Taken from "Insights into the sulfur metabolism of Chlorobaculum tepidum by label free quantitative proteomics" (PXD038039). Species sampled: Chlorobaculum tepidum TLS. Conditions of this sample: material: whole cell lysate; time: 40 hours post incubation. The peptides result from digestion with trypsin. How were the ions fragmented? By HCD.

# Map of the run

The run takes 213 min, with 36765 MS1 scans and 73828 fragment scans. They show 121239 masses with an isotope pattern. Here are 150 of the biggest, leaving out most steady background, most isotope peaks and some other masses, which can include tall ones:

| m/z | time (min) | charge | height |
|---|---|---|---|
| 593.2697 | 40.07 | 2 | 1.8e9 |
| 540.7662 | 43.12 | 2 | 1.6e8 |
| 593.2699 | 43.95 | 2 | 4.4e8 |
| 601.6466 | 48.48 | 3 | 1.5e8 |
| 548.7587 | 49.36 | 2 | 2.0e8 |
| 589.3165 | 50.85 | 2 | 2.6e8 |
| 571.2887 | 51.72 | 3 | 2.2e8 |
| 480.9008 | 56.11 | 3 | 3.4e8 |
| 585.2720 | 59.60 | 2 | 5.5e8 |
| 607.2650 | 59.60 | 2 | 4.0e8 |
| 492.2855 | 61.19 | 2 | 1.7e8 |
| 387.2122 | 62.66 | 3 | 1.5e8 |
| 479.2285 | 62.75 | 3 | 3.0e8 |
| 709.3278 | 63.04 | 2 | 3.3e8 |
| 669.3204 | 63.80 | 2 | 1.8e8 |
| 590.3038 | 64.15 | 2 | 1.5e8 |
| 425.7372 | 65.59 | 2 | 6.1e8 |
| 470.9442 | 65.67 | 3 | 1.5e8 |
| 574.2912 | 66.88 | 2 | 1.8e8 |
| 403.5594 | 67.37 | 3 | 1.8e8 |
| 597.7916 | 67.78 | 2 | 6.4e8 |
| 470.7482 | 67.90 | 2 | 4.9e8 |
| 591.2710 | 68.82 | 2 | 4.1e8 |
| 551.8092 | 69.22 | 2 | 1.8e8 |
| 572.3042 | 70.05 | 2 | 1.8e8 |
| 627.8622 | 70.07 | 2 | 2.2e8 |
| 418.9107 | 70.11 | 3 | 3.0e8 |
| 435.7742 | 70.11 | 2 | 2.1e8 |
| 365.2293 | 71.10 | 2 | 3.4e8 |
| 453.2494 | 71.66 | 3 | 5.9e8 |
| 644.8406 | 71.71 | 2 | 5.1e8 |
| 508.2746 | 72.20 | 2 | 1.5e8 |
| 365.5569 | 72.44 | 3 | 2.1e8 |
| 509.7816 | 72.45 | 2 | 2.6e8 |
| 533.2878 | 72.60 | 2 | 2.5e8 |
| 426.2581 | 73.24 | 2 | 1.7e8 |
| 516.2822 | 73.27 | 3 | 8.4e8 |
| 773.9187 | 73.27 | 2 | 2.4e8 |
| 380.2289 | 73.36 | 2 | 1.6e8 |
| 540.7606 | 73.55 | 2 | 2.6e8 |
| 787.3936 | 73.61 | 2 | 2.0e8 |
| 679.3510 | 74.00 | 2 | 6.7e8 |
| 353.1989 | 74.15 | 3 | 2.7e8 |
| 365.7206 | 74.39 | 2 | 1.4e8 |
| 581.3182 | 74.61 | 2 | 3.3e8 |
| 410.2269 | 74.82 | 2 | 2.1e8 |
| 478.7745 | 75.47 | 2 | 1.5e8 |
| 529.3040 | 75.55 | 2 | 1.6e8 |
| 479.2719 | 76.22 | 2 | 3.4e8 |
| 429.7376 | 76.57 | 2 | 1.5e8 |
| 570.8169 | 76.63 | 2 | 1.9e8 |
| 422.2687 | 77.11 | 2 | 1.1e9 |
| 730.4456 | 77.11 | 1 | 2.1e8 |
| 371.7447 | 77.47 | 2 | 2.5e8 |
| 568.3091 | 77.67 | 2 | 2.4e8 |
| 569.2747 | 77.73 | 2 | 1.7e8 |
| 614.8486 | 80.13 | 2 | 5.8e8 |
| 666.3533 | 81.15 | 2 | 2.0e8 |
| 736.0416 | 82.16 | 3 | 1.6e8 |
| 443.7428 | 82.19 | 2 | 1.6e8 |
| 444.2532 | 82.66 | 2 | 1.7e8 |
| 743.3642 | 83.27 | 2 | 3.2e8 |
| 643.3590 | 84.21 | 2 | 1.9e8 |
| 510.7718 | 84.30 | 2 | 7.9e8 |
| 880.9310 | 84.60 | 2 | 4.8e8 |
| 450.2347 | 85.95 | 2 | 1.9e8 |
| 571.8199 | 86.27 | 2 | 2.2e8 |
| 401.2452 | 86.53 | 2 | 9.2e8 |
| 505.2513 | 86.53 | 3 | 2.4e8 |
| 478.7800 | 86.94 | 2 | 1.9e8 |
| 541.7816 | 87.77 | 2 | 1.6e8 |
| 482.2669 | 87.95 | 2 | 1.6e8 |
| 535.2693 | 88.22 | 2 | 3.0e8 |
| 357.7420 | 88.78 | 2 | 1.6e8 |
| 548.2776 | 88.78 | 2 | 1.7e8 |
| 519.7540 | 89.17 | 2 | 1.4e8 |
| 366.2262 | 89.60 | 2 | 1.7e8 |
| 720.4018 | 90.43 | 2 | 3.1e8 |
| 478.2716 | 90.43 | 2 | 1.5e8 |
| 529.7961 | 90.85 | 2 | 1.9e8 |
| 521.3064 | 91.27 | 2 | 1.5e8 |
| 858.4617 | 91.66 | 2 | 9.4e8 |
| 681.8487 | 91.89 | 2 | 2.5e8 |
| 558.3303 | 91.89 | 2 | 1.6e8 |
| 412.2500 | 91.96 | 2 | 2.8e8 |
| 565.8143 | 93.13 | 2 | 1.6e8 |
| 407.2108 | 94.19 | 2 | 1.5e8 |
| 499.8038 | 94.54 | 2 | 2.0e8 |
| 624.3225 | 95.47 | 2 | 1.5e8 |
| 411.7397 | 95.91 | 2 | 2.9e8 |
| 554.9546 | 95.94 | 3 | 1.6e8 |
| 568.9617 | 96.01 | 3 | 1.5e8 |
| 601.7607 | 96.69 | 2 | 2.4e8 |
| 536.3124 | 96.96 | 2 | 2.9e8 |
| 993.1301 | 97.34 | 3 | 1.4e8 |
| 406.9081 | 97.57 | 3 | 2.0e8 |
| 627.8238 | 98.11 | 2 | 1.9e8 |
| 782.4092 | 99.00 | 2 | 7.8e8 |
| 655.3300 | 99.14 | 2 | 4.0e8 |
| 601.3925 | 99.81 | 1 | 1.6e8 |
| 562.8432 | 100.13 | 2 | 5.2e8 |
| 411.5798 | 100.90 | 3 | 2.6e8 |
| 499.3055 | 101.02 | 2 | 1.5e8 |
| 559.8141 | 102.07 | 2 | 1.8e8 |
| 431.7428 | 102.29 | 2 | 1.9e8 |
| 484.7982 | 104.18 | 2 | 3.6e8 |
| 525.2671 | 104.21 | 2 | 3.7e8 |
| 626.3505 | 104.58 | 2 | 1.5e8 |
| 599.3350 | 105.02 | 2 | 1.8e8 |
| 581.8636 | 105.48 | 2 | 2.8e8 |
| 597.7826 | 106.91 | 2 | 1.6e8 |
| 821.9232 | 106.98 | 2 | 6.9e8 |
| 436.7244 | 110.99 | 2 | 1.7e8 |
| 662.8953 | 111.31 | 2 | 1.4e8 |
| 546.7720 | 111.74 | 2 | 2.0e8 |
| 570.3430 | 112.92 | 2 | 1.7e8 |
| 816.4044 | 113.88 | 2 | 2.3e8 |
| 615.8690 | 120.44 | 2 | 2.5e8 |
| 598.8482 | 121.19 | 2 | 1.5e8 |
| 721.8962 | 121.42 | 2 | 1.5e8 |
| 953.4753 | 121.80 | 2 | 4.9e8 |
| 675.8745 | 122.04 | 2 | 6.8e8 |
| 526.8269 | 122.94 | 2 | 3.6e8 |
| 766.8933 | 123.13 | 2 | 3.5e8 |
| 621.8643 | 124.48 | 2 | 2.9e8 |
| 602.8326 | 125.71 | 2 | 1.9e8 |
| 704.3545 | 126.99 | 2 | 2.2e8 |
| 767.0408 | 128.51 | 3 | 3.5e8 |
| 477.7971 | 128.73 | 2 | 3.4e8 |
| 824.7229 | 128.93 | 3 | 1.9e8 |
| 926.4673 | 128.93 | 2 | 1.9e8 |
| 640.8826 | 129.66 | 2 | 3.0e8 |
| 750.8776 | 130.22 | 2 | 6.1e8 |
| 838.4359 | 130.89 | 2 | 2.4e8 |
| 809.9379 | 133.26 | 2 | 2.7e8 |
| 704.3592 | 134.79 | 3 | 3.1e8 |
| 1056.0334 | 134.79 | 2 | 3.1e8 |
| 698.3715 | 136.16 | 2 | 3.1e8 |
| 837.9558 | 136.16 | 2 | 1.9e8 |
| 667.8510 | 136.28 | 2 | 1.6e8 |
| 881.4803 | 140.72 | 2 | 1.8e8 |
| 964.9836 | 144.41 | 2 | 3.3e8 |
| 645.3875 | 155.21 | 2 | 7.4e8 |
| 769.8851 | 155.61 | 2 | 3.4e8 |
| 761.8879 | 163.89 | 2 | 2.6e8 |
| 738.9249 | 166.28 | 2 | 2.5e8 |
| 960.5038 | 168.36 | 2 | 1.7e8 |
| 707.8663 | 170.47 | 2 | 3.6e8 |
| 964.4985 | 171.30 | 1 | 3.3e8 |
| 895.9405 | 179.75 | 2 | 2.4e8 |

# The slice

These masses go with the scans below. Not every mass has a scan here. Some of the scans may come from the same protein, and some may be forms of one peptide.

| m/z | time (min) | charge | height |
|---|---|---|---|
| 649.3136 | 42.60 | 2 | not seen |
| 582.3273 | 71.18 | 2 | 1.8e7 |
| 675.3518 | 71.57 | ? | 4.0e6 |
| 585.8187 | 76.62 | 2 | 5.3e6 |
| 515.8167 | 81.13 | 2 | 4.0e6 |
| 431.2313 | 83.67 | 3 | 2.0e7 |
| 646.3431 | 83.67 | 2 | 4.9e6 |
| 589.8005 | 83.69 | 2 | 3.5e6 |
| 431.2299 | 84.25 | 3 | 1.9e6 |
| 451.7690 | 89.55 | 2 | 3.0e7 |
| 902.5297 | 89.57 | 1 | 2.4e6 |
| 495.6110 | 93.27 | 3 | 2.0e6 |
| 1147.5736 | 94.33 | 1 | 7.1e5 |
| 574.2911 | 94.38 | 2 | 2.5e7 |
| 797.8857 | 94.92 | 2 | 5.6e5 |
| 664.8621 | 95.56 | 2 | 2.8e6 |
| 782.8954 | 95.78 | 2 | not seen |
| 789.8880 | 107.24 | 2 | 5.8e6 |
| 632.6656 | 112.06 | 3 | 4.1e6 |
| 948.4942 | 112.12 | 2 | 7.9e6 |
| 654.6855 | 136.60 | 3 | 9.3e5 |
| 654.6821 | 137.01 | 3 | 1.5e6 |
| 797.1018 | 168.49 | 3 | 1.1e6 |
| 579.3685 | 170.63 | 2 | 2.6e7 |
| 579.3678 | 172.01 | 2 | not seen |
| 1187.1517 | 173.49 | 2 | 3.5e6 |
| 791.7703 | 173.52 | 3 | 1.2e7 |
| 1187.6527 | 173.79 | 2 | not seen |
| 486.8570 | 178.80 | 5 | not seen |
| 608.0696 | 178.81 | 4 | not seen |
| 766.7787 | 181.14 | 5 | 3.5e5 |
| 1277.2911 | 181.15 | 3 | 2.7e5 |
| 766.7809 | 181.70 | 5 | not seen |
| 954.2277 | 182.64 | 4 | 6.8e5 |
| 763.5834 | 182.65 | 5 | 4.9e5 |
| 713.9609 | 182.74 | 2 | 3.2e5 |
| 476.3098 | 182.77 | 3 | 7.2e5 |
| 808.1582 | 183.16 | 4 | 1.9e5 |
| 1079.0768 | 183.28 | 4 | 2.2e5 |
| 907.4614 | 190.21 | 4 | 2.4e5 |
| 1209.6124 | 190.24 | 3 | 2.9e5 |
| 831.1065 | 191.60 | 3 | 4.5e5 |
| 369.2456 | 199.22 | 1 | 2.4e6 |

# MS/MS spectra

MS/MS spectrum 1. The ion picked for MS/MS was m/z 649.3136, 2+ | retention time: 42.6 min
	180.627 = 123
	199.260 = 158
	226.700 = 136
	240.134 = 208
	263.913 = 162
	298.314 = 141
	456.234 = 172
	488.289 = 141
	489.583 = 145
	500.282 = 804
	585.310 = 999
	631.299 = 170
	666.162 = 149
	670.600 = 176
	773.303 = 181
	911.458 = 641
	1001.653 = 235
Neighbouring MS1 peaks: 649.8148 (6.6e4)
Possible identities:
  [Gln->pyro-Glu]-QKM[Oxidation]PAQDPVER, 90%
Protein: Glutamate synthase, small subunit (gltD-1, Q8KF59)
Explained peaks:
240.134 b2
456.234 y8++
500.282 y4
911.458 y8

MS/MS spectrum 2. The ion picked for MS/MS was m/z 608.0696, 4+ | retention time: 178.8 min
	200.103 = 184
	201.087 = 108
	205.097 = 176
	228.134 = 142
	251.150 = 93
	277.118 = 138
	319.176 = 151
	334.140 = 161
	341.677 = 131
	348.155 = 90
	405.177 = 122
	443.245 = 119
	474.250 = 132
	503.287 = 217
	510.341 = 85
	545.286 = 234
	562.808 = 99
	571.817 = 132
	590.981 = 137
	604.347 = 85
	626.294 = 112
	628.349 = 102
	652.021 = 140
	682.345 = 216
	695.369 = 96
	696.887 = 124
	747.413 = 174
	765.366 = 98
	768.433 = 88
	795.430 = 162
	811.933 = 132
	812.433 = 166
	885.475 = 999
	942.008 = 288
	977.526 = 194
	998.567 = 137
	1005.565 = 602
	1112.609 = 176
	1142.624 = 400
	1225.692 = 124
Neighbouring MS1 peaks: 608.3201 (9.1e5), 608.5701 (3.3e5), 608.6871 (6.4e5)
Possible identities:
  AAGFEALFETHIHPLLHAMAPR, 99%
Protein: Uncharacterized protein (CT0912, Q8KDY2)
Explained peaks:
200.103 b3
201.087 EA internal
205.097 GF internal
251.150 HI internal
277.118 FE internal
334.140 GFE internal
341.677 y6++
348.155 FEA internal
405.177 AGFE internal
474.250 y4
503.287 y9++
545.286 y5
571.817 y10++
652.021 y17+++
682.345 y6
696.887 y12++
747.413 y13++
795.430 y7
811.933 y14++
812.433 y14++ 13C
885.475 y15++
942.008 y16++
977.526 y17++
1005.565 y9
1142.624 y10
Probable second peptide in the scan: GLVQSIINLPYDHILK (3+, m/z 608.35): y4 510.341, y8 998.567, y9 1112.609, y10 1225.692

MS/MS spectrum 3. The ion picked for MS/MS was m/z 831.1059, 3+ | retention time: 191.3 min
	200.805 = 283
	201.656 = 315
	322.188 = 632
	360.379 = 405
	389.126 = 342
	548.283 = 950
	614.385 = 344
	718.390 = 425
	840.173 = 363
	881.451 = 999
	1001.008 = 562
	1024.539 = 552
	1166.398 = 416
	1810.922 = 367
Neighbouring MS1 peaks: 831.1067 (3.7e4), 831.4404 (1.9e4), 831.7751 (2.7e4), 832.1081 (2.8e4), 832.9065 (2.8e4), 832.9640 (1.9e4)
Possible identities:
  VVVFEALHELGGVLM[Oxidation]YGIPEFR, 60%
Protein: Glutamate synthase, small subunit (gltD-1, Q8KF59), if the peptide is right
Explained peaks:
322.188 y2
548.283 y4
718.390 y6
881.451 y7
1024.539 b9

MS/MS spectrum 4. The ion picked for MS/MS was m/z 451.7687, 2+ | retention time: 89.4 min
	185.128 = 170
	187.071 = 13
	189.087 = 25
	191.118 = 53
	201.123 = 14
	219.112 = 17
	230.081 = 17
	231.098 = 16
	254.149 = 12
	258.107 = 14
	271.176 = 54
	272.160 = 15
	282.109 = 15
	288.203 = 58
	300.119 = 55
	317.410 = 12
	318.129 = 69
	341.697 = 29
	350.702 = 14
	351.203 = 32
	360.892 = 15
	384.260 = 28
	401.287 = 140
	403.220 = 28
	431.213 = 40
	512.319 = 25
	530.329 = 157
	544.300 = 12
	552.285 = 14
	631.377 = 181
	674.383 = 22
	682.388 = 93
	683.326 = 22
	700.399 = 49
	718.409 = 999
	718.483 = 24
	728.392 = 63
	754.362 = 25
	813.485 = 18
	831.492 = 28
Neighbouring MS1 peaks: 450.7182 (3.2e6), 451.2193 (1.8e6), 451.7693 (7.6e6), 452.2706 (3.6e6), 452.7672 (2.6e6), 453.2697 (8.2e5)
Possible identities:
  ALSTEILR, 99%
Protein: Uncharacterized protein (CT0912, Q8KDY2)
Explained peaks:
185.128 b2
189.087 ST internal
201.123 LS internal
231.098 TE internal
254.149 b3-H2O
271.176 y2-NH3
272.160 b3
288.203 y2
300.119 STE-H2O internal
318.129 STE internal
350.702 y6-H2O++
384.260 y3-NH3
401.287 y3
431.213 LSTE internal
512.319 y4-H2O
530.329 y4
631.377 y5
700.399 y6-H2O
718.409 y6
813.485 y7-H2O
831.492 y7

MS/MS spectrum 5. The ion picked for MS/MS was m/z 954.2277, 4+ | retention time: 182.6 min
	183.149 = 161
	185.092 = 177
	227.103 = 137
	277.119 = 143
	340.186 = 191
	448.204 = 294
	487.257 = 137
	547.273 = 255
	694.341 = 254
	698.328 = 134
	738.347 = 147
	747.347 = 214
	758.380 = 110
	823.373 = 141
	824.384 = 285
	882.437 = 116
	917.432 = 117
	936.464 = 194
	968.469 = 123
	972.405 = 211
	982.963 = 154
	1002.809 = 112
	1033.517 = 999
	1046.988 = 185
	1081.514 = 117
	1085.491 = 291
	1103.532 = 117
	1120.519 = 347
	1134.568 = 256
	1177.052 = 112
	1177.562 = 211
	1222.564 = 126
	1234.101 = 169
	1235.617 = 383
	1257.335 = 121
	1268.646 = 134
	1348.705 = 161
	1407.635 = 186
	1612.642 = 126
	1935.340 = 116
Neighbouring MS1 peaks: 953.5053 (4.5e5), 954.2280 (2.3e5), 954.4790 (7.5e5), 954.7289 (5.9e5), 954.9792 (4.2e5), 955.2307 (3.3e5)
Possible identities:
  EMPAREEEIHNAKEEGIEFLLLTTPLEFVGDEK, 99%
Protein: Glutamate synthase, small subunit (gltD-1, Q8KF59)
Explained peaks:
277.119 EF internal
340.186 PLE internal
448.204 y4
487.257 PLEF internal
547.273 y5
694.341 y6
698.328 b18+++
747.347 b19+++
823.373 y7
824.384 b14-NH3++
936.464 y8
972.405 b8
1033.517 y9
1046.988 b18++
1085.491 b9
1120.519 b19++
1134.568 y10
1177.052 b20++
1177.562 b20++ 13C
1222.564 b10
1235.617 y11
1348.705 y12
1407.635 b12

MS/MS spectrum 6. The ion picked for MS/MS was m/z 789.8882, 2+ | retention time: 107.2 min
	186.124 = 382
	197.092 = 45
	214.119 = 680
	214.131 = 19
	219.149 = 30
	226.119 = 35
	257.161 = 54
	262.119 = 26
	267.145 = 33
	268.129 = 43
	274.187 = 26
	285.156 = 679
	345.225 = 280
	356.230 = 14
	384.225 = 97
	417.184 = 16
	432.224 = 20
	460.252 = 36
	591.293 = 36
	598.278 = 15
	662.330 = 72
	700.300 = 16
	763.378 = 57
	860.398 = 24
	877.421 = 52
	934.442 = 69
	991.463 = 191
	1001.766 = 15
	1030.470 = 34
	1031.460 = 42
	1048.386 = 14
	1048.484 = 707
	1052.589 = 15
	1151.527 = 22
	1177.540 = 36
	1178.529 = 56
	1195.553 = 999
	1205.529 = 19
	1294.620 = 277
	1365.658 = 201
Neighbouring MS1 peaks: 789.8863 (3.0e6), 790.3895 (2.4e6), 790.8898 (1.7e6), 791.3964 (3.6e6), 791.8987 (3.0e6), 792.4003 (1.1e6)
Possible identities:
  NVAVFGGGNTAMDAVR, 99%
Protein: Glutamate synthase, small subunit (gltD-1, Q8KF59)
Explained peaks:
186.124 a2
197.092 b2-NH3
214.119 b2
257.161 a3
262.119 FGG internal
267.145 b3-H2O
268.129 b3-NH3
274.187 y2
285.156 b3
345.225 y3
356.230 a4
384.225 b4
417.184 MDAV internal
460.252 y4
591.293 y5
598.278 y12++
662.330 y6
763.378 y7
860.398 y8-NH3
877.421 y8
934.442 y9
991.463 y10
1030.470 y11-H2O
1031.460 y11-NH3
1048.484 y11
1177.540 y12-H2O
1178.529 y12-NH3
1195.553 y12
1294.620 y13
1365.658 y14

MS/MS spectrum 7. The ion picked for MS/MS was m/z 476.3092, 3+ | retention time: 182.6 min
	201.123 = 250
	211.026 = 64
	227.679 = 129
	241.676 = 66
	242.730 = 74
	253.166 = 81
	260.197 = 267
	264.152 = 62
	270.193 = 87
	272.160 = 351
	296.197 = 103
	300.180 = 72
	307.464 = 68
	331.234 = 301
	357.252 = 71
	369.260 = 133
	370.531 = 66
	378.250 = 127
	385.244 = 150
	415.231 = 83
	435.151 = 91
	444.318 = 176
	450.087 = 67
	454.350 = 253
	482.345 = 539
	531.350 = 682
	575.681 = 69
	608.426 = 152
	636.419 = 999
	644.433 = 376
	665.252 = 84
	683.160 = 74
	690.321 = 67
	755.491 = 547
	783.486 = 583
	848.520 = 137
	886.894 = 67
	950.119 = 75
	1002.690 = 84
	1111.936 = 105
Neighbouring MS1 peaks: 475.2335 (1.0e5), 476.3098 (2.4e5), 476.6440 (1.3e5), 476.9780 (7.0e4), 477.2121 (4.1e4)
Possible identities:
  LRVLPGFLSLALK, 99%
Protein: Uncharacterized protein (CT0912, Q8KDY2)
Explained peaks:
201.123 LS internal
241.676 b4++
253.166 b2-NH3
260.197 y2
270.193 b2
272.160 SLA internal
331.234 y3
369.260 b3
385.244 LSLA internal
415.231 LPGF internal
444.318 y4
454.350 a4
482.345 b4
531.350 y5
608.426 a6
636.419 b6
644.433 y6
755.491 a7
783.486 b7
848.520 y8

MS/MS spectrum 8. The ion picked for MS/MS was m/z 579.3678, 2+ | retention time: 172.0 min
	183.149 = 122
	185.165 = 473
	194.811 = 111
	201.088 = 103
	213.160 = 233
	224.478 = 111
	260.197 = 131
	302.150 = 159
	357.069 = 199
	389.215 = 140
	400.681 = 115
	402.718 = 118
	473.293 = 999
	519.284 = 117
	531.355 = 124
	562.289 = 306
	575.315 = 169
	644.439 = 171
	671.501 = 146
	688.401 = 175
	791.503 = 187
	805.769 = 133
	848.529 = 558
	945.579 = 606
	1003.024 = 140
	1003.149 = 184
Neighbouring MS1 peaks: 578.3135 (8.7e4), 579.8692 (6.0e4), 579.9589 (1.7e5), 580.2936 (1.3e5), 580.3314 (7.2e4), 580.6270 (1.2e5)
Relative to scan 7, this peptide measures about 269.18 Da lighter. Shared peaks include that scan's y2, y5, y6 and y8. Moved by the same mass: that scan's b4 to 213.160 (b2 here).
Possible identities:
  VLPGFLSLALK, 99%
Protein: Uncharacterized protein (CT0912, Q8KDY2)
Explained peaks:
185.165 a2
213.160 b2
260.197 y2
302.150 PGF internal
473.293 y9++
531.355 y5
644.439 y6
791.503 y7
848.529 y8
945.579 y9

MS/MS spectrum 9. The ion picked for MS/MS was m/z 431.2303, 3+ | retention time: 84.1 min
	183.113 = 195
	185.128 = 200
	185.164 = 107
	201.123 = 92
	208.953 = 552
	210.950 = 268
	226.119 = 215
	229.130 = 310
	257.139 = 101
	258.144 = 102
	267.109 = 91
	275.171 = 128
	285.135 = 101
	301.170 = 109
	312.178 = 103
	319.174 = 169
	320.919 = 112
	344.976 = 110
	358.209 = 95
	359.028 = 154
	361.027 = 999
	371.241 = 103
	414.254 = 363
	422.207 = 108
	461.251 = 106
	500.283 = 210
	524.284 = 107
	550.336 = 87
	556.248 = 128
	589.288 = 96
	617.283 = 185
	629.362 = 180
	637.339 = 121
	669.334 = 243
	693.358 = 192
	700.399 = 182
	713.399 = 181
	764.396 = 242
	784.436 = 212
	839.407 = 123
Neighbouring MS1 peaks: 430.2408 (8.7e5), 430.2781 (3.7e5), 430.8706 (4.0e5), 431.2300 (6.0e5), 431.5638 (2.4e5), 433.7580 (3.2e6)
Possible identities:
  LGAEHAYIVYR, 90%
  PGALNAVIDEHR, 5%
Protein: Glutamate synthase, small subunit (gltD-1, Q8KF59)
Explained peaks for the first candidate:
461.251 y7++
550.336 y4
713.399 y5
784.436 y6

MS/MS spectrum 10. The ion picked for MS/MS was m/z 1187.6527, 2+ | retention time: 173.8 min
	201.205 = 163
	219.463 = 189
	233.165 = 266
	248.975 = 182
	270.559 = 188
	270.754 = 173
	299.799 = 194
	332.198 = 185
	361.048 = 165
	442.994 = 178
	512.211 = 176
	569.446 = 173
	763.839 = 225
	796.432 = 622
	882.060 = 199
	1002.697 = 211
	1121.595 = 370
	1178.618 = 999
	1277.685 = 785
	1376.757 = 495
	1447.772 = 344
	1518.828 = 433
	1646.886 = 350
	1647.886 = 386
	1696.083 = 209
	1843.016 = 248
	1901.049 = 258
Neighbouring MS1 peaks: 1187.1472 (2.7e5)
Possible identities:
  FLAAAGPVGAAAVVGPVEPFYLTR at M+1, 90%
Protein: Uncharacterized protein (CT0912, Q8KDY2)
Explained peaks:
233.165 a2
332.198 b3
796.432 y6
1121.595 y9
1178.618 y10
1277.685 y11
1376.757 y12
1518.828 y14
1646.886 y16
1647.886 y16 13C
1843.016 y18

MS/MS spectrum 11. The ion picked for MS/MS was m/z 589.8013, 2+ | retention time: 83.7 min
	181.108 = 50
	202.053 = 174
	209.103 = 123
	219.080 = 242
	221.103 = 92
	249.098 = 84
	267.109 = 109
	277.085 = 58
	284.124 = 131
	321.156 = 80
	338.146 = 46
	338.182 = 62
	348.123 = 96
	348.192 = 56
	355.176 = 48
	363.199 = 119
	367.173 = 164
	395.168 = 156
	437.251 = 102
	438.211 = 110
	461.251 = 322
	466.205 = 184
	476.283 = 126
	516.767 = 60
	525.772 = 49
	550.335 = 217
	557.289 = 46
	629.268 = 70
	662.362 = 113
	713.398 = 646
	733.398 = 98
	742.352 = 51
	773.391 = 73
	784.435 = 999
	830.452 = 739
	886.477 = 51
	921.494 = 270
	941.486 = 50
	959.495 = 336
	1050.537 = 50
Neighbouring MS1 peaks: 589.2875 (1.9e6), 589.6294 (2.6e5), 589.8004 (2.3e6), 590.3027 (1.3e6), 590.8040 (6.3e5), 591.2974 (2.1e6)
Compared with scan 9, this peptide measures about 113.08 Da lighter. Shared peaks include scan 9's y4, y5, y6 and y7++.
Possible identities:
  GAEHAYIVYR, 99%
Protein: Glutamate synthase, small subunit (gltD-1, Q8KF59)
Explained peaks:
181.108 HA-CO internal
209.103 HA internal
249.098 EH-H2O internal
267.109 EH internal
321.156 y2-NH3
338.146 AEH internal
338.182 y2
348.192 AYI internal
367.173 a4
395.168 b4
437.251 y3
438.211 a5
461.251 y7++
466.205 b5
516.767 y8-H2O++
525.772 y8++
550.335 y4
629.268 b6
713.398 y5
742.352 b7
784.435 y6
921.494 y7
1050.537 y8

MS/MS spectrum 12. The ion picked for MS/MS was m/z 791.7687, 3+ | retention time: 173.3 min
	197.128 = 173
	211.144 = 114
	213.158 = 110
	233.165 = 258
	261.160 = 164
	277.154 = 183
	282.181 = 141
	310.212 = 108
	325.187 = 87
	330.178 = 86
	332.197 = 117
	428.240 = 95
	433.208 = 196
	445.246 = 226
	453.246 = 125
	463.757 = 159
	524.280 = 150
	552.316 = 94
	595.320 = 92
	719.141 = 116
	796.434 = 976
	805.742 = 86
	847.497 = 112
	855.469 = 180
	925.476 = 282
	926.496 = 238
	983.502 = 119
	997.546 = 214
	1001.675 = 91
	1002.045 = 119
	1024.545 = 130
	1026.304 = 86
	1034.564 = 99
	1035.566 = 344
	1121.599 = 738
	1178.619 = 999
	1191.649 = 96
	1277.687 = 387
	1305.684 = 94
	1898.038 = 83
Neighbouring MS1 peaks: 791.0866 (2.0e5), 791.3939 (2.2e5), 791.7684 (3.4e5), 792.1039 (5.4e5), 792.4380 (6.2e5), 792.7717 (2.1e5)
Possible identities:
  FLAAAGPVGAAAVVGPVEPFYLTR, 99%
Protein: Uncharacterized protein (CT0912, Q8KDY2)
Explained peaks:
197.128 PV internal
233.165 a2
261.160 b2
277.154 YL internal
325.187 AGPV internal
332.197 b3
552.316 y4
796.434 y6
855.469 b10
925.476 y7
997.546 b12
1024.545 y8
1121.599 y9
1178.619 y10
1277.687 y11

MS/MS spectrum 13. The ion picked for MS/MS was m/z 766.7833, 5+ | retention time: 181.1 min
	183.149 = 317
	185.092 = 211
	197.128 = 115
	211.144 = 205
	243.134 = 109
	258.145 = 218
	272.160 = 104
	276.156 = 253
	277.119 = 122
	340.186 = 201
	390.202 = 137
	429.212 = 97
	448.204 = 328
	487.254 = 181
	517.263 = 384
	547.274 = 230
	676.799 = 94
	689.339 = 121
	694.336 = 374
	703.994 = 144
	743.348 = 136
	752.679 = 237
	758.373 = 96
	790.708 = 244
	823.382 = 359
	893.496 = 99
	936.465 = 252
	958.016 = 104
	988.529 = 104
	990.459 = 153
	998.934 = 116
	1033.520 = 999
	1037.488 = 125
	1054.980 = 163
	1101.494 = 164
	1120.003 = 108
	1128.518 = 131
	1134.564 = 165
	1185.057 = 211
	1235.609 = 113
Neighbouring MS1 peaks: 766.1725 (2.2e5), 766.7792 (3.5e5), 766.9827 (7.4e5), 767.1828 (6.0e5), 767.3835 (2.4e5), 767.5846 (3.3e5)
Against scan 5, this peptide measures about 16.00 Da heavier. The peaks in common include that scan's y4, y5, y6, y7, y8, y9, y10 and y11. Shifted by that mass, divided by the ion's charge: scan 5's b9 to 1101.494, b18++ to 1054.980, b19++ to 1128.518, b19+++ to 752.679, b20++ to 1185.057.
Possible identities:
  EM[Oxidation]PAREEEIHNAKEEGIEFLLLTTPLEFVGDEK, 90%
Protein: Glutamate synthase, small subunit (gltD-1, Q8KF59)
Explained peaks:
183.149 PL-CO internal
211.144 PL internal
243.134 EI internal
258.145 y2-H2O
276.156 y2
277.119 EF internal
340.186 PLE internal
390.202 IEF internal
448.204 y4
487.254 PLEF internal
517.263 y9++
547.274 y5
676.799 b11++
694.336 y6
752.679 b19+++
823.382 y7
936.465 y8
990.459 b17++
1033.520 y9
1037.488 b9-CH4SO
1054.980 b18++
1101.494 b9
1120.003 b19-NH3++
1128.518 b19++
1134.564 y10
1185.057 b20++
1235.609 y11

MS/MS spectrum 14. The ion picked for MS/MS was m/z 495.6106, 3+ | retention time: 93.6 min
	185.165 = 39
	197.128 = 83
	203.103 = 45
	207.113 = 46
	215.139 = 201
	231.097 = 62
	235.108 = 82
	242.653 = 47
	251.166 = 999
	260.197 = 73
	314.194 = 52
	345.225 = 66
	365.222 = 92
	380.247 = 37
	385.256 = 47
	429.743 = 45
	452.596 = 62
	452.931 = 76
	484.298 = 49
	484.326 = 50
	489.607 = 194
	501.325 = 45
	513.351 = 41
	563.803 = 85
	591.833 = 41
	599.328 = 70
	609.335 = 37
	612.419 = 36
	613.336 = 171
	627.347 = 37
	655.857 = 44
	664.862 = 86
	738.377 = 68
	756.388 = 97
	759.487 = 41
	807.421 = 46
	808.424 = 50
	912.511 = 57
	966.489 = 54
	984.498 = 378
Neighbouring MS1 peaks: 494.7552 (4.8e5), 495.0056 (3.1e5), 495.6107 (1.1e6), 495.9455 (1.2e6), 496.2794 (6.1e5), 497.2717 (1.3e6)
Possible identities:
  EIVREELDGLRR, 90%
Protein: Glutamate synthase, small subunit (gltD-1, Q8KF59)
Explained peaks:
215.139 a2
242.653 y4-NH3++
251.166 y4++
314.194 y2-NH3
365.222 y6++
429.743 y7++
452.596 y11+++
452.931 y11+++ 13C
484.298 y4-NH3
489.607 prec-H2O+++
501.325 y4
563.803 y9-NH3++
599.328 y5-NH3
609.335 b5-H2O
613.336 y10-NH3++
627.347 b5
655.857 b11++
738.377 b6-H2O
756.388 b6
966.489 b8-H2O
984.498 b8

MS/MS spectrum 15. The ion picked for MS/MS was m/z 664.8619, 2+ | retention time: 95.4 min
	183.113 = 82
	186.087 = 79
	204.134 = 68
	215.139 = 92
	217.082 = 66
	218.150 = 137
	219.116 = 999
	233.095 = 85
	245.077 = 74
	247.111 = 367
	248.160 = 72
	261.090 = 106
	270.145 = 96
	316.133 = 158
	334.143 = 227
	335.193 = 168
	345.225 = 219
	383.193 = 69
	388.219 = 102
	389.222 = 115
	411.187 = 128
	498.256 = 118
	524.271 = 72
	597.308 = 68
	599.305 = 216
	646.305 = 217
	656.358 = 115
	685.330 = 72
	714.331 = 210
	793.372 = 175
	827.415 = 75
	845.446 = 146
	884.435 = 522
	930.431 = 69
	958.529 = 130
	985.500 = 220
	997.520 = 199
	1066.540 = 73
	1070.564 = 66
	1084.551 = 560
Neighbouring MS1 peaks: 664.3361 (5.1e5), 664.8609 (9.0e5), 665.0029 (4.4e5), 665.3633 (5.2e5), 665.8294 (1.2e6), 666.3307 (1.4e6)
Possible identities:
  EIVREELDGLR, 60%
Protein: Glutamate synthase, small subunit (gltD-1, Q8KF59), if the peptide is right
Explained peaks:
215.139 a2
345.225 y3
656.358 prec-NH3++
Probable second peptide in the scan: M[Oxidation]VSLGIDTYSTK (2+, m/z 665.83): b2 247.111, y2 248.160, b3 334.143, y3 335.193, y4 498.256, y5 599.305, y6 714.331, y7 827.415, y8 884.435, y9 997.520, y10 1084.551

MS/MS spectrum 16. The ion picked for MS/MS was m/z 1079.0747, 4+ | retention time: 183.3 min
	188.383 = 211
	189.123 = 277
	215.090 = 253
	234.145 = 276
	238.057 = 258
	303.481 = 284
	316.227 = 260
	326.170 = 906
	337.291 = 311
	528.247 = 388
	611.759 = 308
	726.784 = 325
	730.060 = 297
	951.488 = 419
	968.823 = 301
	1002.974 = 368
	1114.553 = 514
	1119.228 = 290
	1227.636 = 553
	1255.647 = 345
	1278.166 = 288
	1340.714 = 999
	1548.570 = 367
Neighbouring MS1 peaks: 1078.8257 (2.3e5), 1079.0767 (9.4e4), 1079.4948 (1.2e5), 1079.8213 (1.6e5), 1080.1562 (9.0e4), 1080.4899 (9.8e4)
Possible identities:
  RPVPVEGSEYILPIDMAIISIGNGPNPLIHQTTPDIEVSK at M+3, 35%
  RPVPVEGSEYILPIDMAIISIGN[Deamidated]GPNPLIHQTTPDIEVSK at M+2, 20%
Protein: Glutamate synthase, small subunit (gltD-1, Q8KF59), if the peptide is right
Explained peaks for the first candidate:
234.145 y2
326.170 PVE internal
528.247 PIDMA internal
951.488 b9
1114.553 b10
1227.636 b11
1340.714 b12

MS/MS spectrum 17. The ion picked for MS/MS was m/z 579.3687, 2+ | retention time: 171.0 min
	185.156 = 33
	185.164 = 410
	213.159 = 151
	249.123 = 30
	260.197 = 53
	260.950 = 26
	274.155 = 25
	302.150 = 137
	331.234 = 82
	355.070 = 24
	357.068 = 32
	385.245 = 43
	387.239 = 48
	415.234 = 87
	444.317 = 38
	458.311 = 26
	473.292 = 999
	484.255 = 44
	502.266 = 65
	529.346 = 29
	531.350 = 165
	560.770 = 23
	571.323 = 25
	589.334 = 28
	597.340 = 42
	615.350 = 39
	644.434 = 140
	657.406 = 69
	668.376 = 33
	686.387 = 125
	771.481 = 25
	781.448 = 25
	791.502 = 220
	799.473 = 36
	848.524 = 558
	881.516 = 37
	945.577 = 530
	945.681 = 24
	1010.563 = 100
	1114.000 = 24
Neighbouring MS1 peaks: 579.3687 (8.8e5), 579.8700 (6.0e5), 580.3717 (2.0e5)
The same precursor as scan 8. Shared peaks include scan 8's b2, y2, y5, y6, y7, y8, y9 and y9++.
Possible identities:
  VLPGFLSLALK, 99%
Protein: Uncharacterized protein (CT0912, Q8KDY2)
Explained peaks:
185.164 a2
213.159 b2
260.197 y2
302.150 PGF internal
331.234 y3
385.245 LSLA internal
415.234 LPGF internal
444.317 y4
473.292 y9++
502.266 PGFLS internal
531.350 y5
615.350 PGFLSL internal
644.434 y6
791.502 y7
848.524 y8
945.577 y9

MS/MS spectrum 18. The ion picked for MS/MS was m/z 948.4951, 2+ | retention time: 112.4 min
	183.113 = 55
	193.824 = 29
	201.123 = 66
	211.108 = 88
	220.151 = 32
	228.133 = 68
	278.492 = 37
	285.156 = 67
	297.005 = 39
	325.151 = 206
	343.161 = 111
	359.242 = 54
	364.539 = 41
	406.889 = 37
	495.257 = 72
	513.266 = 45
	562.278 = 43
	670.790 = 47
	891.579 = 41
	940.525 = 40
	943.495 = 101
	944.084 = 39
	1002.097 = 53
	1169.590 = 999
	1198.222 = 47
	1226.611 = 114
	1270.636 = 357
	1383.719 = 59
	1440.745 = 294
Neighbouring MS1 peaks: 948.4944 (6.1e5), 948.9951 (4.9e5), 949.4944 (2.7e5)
Possible identities:
  EVNLGLTPEQAQQEALR, 90%
Protein: Glutamate synthase, small subunit (gltD-1, Q8KF59)
Explained peaks:
201.123 a2
211.108 b2-H2O
228.133 NL internal
285.156 NLG internal
325.151 b3-H2O
343.161 b3
359.242 y3
495.257 b5-H2O
513.266 b5
943.495 y8
1169.590 y10
1270.636 y11
1383.719 y12
1440.745 y13

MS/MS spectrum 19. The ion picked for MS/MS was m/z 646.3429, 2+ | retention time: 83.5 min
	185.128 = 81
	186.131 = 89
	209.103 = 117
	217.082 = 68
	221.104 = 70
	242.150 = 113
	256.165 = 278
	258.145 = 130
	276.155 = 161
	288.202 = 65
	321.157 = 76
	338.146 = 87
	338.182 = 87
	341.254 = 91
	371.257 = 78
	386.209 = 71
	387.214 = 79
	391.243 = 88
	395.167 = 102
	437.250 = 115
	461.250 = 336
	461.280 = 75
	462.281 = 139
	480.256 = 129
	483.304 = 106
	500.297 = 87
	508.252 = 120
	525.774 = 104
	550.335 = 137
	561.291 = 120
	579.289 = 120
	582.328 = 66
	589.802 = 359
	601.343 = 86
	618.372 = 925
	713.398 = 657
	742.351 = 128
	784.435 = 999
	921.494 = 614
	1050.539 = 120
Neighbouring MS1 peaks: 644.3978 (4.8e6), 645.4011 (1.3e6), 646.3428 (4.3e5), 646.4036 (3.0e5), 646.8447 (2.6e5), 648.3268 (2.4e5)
Same neutral mass as scan 9, at another charge. Recurring here: that scan's y4, y5, y6 and y7++.
Possible identities:
  LGAEHAYIVYR, 99%
Protein: Glutamate synthase, small subunit (gltD-1, Q8KF59)
Explained peaks:
209.103 HA internal
242.150 b3
321.157 y2-NH3
338.146 AEH internal
338.182 y2
395.167 GAEH internal
437.250 y3
461.250 y7++
480.256 a5
508.252 b5
525.774 y8++
550.335 y4
561.291 y9++
579.289 b6
589.802 y10++
713.398 y5
742.351 b7
784.435 y6
921.494 y7
1050.539 y8

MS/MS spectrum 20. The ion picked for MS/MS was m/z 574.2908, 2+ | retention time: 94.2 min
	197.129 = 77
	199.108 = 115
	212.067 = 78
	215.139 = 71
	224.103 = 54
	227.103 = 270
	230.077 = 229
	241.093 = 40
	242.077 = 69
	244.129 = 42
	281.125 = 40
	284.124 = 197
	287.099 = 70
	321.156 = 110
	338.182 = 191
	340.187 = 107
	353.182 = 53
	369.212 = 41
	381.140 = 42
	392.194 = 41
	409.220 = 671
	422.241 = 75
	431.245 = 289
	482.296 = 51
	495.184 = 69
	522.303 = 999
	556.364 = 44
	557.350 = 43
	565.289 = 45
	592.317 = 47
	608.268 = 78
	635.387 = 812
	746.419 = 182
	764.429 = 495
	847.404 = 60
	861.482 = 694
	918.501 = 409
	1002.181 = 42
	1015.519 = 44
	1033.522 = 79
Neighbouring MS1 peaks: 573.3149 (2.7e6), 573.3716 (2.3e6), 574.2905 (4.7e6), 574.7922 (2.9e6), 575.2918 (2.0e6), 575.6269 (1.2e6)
Possible identities:
  GGDGPELLAYR, 99%
Protein: Uncharacterized protein (CT0912, Q8KDY2)
Explained peaks:
199.108 PE-CO internal
212.067 b3-H2O
227.103 PE internal
230.077 b3
284.124 GPE internal
287.099 b4
321.156 y2-NH3
338.182 y2
340.187 PEL internal
392.194 y3-NH3
409.220 y3
422.241 y7-H2O++
431.245 y7++
495.184 b6-H2O
522.303 y4
565.289 prec-H2O++
608.268 b7-H2O
635.387 y5
746.419 y6-H2O
764.429 y6
861.482 y7
918.501 y8
1015.519 y9-H2O
1033.522 y9

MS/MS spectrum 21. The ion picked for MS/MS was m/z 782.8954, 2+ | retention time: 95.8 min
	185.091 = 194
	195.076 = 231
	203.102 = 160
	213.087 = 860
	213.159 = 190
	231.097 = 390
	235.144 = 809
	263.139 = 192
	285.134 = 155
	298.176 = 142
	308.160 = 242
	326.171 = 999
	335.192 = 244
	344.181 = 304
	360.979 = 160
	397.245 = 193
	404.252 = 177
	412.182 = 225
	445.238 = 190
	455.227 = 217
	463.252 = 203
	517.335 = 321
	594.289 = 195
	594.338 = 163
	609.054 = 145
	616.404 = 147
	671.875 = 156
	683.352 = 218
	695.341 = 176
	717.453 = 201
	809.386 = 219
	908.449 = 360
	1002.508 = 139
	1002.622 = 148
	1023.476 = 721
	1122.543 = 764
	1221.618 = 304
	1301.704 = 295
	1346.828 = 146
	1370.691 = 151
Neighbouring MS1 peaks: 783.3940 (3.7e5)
Possible identities:
  ETIVVDVNTMQTSK, 99%
Protein: Glutamate synthase, small subunit (gltD-1, Q8KF59)
Explained peaks:
203.102 a2
213.087 b2-H2O
213.159 IV internal
231.097 b2
326.171 b3-H2O
335.192 y3
344.181 b3
445.238 y4-H2O
463.252 y4
594.289 y5
695.341 y6
809.386 y7
908.449 y8
1023.476 y9
1122.543 y10
1221.618 y11

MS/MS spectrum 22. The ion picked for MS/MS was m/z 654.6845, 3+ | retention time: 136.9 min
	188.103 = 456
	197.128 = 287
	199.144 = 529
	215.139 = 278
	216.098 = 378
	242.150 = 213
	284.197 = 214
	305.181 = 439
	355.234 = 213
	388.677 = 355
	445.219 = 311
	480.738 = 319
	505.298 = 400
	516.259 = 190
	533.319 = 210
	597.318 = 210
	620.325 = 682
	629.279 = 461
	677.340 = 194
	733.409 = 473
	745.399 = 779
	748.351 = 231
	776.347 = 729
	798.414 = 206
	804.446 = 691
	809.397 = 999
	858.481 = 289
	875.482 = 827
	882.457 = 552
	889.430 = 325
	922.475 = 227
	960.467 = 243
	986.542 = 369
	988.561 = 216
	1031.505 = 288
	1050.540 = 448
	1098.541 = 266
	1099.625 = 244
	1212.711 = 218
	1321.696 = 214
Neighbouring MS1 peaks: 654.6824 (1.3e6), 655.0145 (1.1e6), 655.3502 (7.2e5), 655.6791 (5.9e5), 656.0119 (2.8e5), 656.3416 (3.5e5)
Possible identities:
  VVPAHHDAFLAAIDTVSAK, 99%
Protein: Uncharacterized protein (CT0912, Q8KDY2)
Explained peaks:
197.128 VP internal
199.144 b2
305.181 y3
505.298 y5
620.325 y6
629.279 PAHHDA internal
733.409 y7
798.414 y15++
804.446 y8
875.482 y9
882.457 y17++
988.561 y10
1321.696 y13

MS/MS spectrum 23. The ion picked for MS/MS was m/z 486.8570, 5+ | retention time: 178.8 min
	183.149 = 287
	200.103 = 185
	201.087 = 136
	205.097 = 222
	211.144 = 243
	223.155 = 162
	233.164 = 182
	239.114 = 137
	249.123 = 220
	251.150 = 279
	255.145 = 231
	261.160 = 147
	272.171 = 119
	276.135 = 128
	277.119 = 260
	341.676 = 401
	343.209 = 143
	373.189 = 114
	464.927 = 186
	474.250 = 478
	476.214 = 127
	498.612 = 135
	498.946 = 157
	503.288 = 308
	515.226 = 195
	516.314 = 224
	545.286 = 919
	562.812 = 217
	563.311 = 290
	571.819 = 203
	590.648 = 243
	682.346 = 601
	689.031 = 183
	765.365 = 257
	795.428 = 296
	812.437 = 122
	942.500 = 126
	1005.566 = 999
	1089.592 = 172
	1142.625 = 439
Possible identities:
  AAGFEALFETHIHPLLHAMAPR at M+1, 99%
Protein: Uncharacterized protein (CT0912, Q8KDY2)
Explained peaks:
183.149 PL-CO internal
200.103 b3
201.087 EA internal
205.097 GF internal
211.144 PL internal
223.155 HI-CO internal
233.164 LF-CO internal
239.114 TH internal
249.123 FE-CO internal
251.150 HI internal
255.145 y2-NH3
261.160 LF internal
272.171 y2
276.135 AGF internal
277.119 FE internal
341.676 y6++
343.209 y3
464.927 y12+++
474.250 y4
476.214 b5
498.612 y13+++
498.946 y13+++ 13C
503.288 y9++
515.226 FETH internal
545.286 y5
571.819 y10++
590.648 y15+++
682.346 y6
795.428 y7
1005.566 y9
1142.625 y10

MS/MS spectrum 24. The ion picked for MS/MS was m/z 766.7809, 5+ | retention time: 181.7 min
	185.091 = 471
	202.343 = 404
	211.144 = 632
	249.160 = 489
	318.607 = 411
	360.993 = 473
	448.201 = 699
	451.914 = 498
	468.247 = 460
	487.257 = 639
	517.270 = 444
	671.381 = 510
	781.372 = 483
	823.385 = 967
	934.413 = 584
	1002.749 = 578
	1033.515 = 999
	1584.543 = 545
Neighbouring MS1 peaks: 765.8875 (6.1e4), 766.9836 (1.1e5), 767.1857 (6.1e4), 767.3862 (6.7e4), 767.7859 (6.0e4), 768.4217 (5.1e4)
Same precursor as scan 13. Recurring here: that scan's y4, y7, y9 and y9++.
Possible identities:
  EM[Oxidation]PAREEEIHNAKEEGIEFLLLTTPLEFVGDEK, 60%
Protein: Glutamate synthase, small subunit (gltD-1, Q8KF59), if the peptide is right
Explained peaks:
448.201 y4
487.257 PLEF internal
517.270 y9++
823.385 y7
1033.515 y9

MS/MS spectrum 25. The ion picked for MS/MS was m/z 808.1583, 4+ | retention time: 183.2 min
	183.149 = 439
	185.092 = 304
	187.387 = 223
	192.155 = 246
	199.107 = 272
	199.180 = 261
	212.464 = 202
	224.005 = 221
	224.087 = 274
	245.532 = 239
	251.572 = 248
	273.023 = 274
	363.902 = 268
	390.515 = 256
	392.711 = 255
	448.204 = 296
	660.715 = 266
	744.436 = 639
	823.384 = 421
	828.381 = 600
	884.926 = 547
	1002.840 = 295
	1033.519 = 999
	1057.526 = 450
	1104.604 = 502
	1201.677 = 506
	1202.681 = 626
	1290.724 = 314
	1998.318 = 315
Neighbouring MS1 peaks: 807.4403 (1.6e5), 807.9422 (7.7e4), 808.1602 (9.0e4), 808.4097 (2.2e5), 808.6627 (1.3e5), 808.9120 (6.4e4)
Against scan 5, this peptide measures about 584.28 Da lighter. The peaks in common include scan 5's y4, y7 and y9. Moved by the same mass, divided by the ion's charge: scan 5's b19++ to 828.381 (b14++ here), b20++ to 884.926 (b15++ here).
Possible identities:
  EEEIHNAKEEGIEFLLLTTPLEFVGDEK, 60%
Protein: Glutamate synthase, small subunit (gltD-1, Q8KF59), if the peptide is right
Explained peaks:
448.204 y4
823.384 y7
828.381 b14++
884.926 b15++
1033.519 y9

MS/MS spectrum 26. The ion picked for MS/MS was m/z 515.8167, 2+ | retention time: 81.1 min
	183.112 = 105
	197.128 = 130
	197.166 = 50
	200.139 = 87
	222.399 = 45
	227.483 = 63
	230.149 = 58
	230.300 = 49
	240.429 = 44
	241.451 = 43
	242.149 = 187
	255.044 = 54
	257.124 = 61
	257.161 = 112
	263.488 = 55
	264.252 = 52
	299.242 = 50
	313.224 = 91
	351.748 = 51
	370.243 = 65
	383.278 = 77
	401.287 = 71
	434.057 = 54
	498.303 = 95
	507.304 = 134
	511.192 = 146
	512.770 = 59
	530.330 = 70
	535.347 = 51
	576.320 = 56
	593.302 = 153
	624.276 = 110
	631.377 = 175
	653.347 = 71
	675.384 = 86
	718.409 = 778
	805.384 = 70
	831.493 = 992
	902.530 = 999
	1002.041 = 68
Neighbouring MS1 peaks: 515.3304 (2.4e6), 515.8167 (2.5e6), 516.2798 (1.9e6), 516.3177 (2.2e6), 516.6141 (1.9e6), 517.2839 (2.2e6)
Against scan 4, the neutral mass is about 128.10 Da heavier. The peaks in common include that scan's y3, y4, y5, y6 and y7. Shifted by that mass: scan 4's b2 to 313.224 (b3 here).
Possible identities:
  KALSTEILR, 99%
Protein: Uncharacterized protein (CT0912, Q8KDY2)
Explained peaks:
183.112 b2-NH3
200.139 b2
242.149 b5-H2O++
313.224 b3
383.278 y3-H2O
401.287 y3
507.304 prec-NH3++
530.330 y4
631.377 y5
718.409 y6
831.493 y7
902.530 y8

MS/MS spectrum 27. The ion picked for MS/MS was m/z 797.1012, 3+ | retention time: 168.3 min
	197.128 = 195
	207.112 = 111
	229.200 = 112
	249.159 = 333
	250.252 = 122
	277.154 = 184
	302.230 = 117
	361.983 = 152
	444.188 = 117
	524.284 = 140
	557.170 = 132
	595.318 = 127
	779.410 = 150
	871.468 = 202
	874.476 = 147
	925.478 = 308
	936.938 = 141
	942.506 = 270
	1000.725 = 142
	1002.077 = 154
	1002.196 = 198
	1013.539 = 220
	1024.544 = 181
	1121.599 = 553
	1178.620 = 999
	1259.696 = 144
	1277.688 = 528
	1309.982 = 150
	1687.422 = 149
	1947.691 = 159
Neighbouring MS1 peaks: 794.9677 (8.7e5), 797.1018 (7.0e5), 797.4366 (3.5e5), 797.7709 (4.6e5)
Possible identities: no peptide assigned

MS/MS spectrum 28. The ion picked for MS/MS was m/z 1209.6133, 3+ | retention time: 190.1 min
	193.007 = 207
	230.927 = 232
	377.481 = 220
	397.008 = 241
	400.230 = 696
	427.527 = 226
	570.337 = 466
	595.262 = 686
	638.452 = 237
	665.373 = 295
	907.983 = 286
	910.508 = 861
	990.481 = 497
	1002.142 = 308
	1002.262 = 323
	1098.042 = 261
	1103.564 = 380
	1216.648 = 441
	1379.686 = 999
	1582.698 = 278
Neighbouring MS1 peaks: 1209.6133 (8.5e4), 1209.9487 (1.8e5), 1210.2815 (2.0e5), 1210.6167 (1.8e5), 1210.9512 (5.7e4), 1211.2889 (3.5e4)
Possible identities:
  HAAWEPQVAILLQVAQDTFEPQDEPSGVGLPGAR, 90%
Protein: Uncharacterized protein (CT0912, Q8KDY2)
Explained peaks:
400.230 y4
570.337 y6
595.262 b5
665.373 b12++
910.508 y10
990.481 b9
1103.564 b10
1216.648 b11
1379.686 y14

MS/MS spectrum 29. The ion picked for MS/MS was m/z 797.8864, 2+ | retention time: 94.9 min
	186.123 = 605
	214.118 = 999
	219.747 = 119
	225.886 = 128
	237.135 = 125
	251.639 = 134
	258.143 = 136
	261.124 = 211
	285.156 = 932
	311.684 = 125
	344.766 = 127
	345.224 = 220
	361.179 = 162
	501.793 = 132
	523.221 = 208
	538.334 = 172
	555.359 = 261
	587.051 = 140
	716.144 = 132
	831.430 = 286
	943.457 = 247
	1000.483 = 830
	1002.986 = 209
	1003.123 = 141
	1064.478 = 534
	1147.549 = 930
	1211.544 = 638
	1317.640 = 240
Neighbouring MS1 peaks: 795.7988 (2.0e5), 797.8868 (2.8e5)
Relative to scan 6, the neutral mass is about 16.00 Da heavier. The peaks in common include that scan's b2, b3 and y3. Shifted by that mass: scan 6's y11 to 1064.478, y12 to 1211.544.
Possible identities:
  NVAVFGGGNTAM[Oxidation]DAVR, 90%
Protein: Glutamate synthase, small subunit (gltD-1, Q8KF59)
Explained peaks:
186.123 a2
214.118 b2
285.156 b3
345.224 y3
943.457 y10-CH4SO
1000.483 y11-CH4SO
1064.478 y11
1147.549 y12-CH4SO
1211.544 y12

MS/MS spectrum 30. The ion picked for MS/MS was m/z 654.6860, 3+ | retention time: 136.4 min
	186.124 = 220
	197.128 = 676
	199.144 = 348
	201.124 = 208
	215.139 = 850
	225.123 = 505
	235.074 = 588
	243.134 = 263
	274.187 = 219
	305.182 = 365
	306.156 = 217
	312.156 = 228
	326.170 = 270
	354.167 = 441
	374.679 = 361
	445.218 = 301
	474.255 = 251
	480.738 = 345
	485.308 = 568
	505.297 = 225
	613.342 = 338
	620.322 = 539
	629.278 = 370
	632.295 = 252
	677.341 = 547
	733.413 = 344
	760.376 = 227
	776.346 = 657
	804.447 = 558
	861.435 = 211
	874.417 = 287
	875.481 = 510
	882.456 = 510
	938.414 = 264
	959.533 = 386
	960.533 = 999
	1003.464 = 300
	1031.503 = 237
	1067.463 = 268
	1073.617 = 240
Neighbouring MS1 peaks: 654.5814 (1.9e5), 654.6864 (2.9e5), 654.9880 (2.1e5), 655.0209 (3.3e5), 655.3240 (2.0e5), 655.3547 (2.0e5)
Same precursor as scan 22. The peaks in common include that scan's b2, y3, y5, y6, y7, y8, y9 and y17++.
Possible identities:
  VVPAHHDAFLAAIDTVSAK, 90%
Protein: Uncharacterized protein (CT0912, Q8KDY2)
Explained peaks:
199.144 b2
201.124 y2-NH3
305.182 y3
306.156 PAH internal
505.297 y5
620.322 y6
629.278 PAHHDA internal
733.413 y7
804.447 y8
875.481 y9
882.456 y17++

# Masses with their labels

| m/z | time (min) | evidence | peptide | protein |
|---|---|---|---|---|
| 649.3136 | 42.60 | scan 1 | [Gln->pyro-Glu]-QKM[Oxidation]PAQDPVER | gltD-1 |
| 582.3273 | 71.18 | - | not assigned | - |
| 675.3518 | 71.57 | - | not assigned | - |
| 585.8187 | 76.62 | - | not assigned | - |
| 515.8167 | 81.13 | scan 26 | KALSTEILR | Uncharacterized protein (Q8KDY2) |
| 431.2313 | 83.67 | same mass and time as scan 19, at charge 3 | LGAEHAYIVYR | gltD-1 |
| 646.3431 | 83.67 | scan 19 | LGAEHAYIVYR | gltD-1 |
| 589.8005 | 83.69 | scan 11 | GAEHAYIVYR | gltD-1 |
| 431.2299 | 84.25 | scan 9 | LGAEHAYIVYR | gltD-1 |
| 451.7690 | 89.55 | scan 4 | ALSTEILR | Uncharacterized protein (Q8KDY2) |
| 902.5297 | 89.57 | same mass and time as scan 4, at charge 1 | ALSTEILR | Uncharacterized protein (Q8KDY2) |
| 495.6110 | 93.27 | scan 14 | EIVREELDGLRR | gltD-1 |
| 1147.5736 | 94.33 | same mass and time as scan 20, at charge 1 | GGDGPELLAYR | Uncharacterized protein (Q8KDY2) |
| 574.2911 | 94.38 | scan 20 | GGDGPELLAYR | Uncharacterized protein (Q8KDY2) |
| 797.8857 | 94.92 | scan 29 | NVAVFGGGNTAM[Oxidation]DAVR | gltD-1 |
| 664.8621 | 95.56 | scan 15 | EIVREELDGLR (uncertain) | gltD-1, if the peptide is right |
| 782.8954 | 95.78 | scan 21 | ETIVVDVNTMQTSK | gltD-1 |
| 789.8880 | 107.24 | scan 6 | NVAVFGGGNTAMDAVR | gltD-1 |
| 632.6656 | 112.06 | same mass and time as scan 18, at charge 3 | EVNLGLTPEQAQQEALR | gltD-1 |
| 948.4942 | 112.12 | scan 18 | EVNLGLTPEQAQQEALR | gltD-1 |
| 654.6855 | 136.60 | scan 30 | VVPAHHDAFLAAIDTVSAK | Uncharacterized protein (Q8KDY2) |
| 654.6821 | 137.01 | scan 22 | VVPAHHDAFLAAIDTVSAK | Uncharacterized protein (Q8KDY2) |
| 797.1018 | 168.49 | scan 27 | not assigned | - |
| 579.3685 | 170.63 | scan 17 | VLPGFLSLALK | Uncharacterized protein (Q8KDY2) |
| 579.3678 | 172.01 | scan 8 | VLPGFLSLALK | Uncharacterized protein (Q8KDY2) |
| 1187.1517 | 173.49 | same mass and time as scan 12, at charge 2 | FLAAAGPVGAAAVVGPVEPFYLTR | Uncharacterized protein (Q8KDY2) |
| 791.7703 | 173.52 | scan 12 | FLAAAGPVGAAAVVGPVEPFYLTR | Uncharacterized protein (Q8KDY2) |
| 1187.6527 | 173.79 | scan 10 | FLAAAGPVGAAAVVGPVEPFYLTR at M+1 | Uncharacterized protein (Q8KDY2) |
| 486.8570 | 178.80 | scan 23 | AAGFEALFETHIHPLLHAMAPR at M+1 | Uncharacterized protein (Q8KDY2) |
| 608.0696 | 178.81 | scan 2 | AAGFEALFETHIHPLLHAMAPR | Uncharacterized protein (Q8KDY2) |
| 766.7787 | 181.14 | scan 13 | EM[Oxidation]PAREEEIHNAKEEGIEFLLLTTPLEFVGDEK | gltD-1 |
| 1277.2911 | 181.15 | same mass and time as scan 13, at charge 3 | EM[Oxidation]PAREEEIHNAKEEGIEFLLLTTPLEFVGDEK | gltD-1 |
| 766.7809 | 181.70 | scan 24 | EM[Oxidation]PAREEEIHNAKEEGIEFLLLTTPLEFVGDEK (uncertain) | gltD-1, if the peptide is right |
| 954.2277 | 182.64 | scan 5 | EMPAREEEIHNAKEEGIEFLLLTTPLEFVGDEK | gltD-1 |
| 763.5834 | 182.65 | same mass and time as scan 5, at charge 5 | EMPAREEEIHNAKEEGIEFLLLTTPLEFVGDEK | gltD-1 |
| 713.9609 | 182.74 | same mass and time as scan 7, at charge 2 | LRVLPGFLSLALK | Uncharacterized protein (Q8KDY2) |
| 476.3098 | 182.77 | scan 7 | LRVLPGFLSLALK | Uncharacterized protein (Q8KDY2) |
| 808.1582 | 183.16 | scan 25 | EEEIHNAKEEGIEFLLLTTPLEFVGDEK (uncertain) | gltD-1, if the peptide is right |
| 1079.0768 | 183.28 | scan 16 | RPVPVEGSEYILPIDMAIISIGNGPNPLIHQTTPDIEVSK at M+3 (only a guess) | gltD-1, if the peptide is right |
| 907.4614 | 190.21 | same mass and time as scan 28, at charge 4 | HAAWEPQVAILLQVAQDTFEPQDEPSGVGLPGAR | Uncharacterized protein (Q8KDY2) |
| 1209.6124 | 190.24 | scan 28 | HAAWEPQVAILLQVAQDTFEPQDEPSGVGLPGAR | Uncharacterized protein (Q8KDY2) |
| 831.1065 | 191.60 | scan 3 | VVVFEALHELGGVLM[Oxidation]YGIPEFR (uncertain) | gltD-1, if the peptide is right |
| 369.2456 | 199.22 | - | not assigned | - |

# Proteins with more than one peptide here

- Scans 1, 5, 6, 9, 11, 13, 14, 18, 19, 21 and 29: 8 peptides of Glutamate synthase, small subunit (gltD-1, Q8KF59). These scans cover residues 6-16, 22-38, 189-200, 284-299, 304-314, 319-351 and 415-428 of its 472 residues. Scans 3, 15, 16, 24 and 25 may belong here too.
- Scans 2, 4, 7, 8, 10, 12, 17, 20, 22, 23, 26, 28 and 30: 9 peptides of Uncharacterized protein (CT0912, Q8KDY2). These scans cover residues 47-78, 129-161, 211-244, 251-259 and 291-314 of its 320 residues.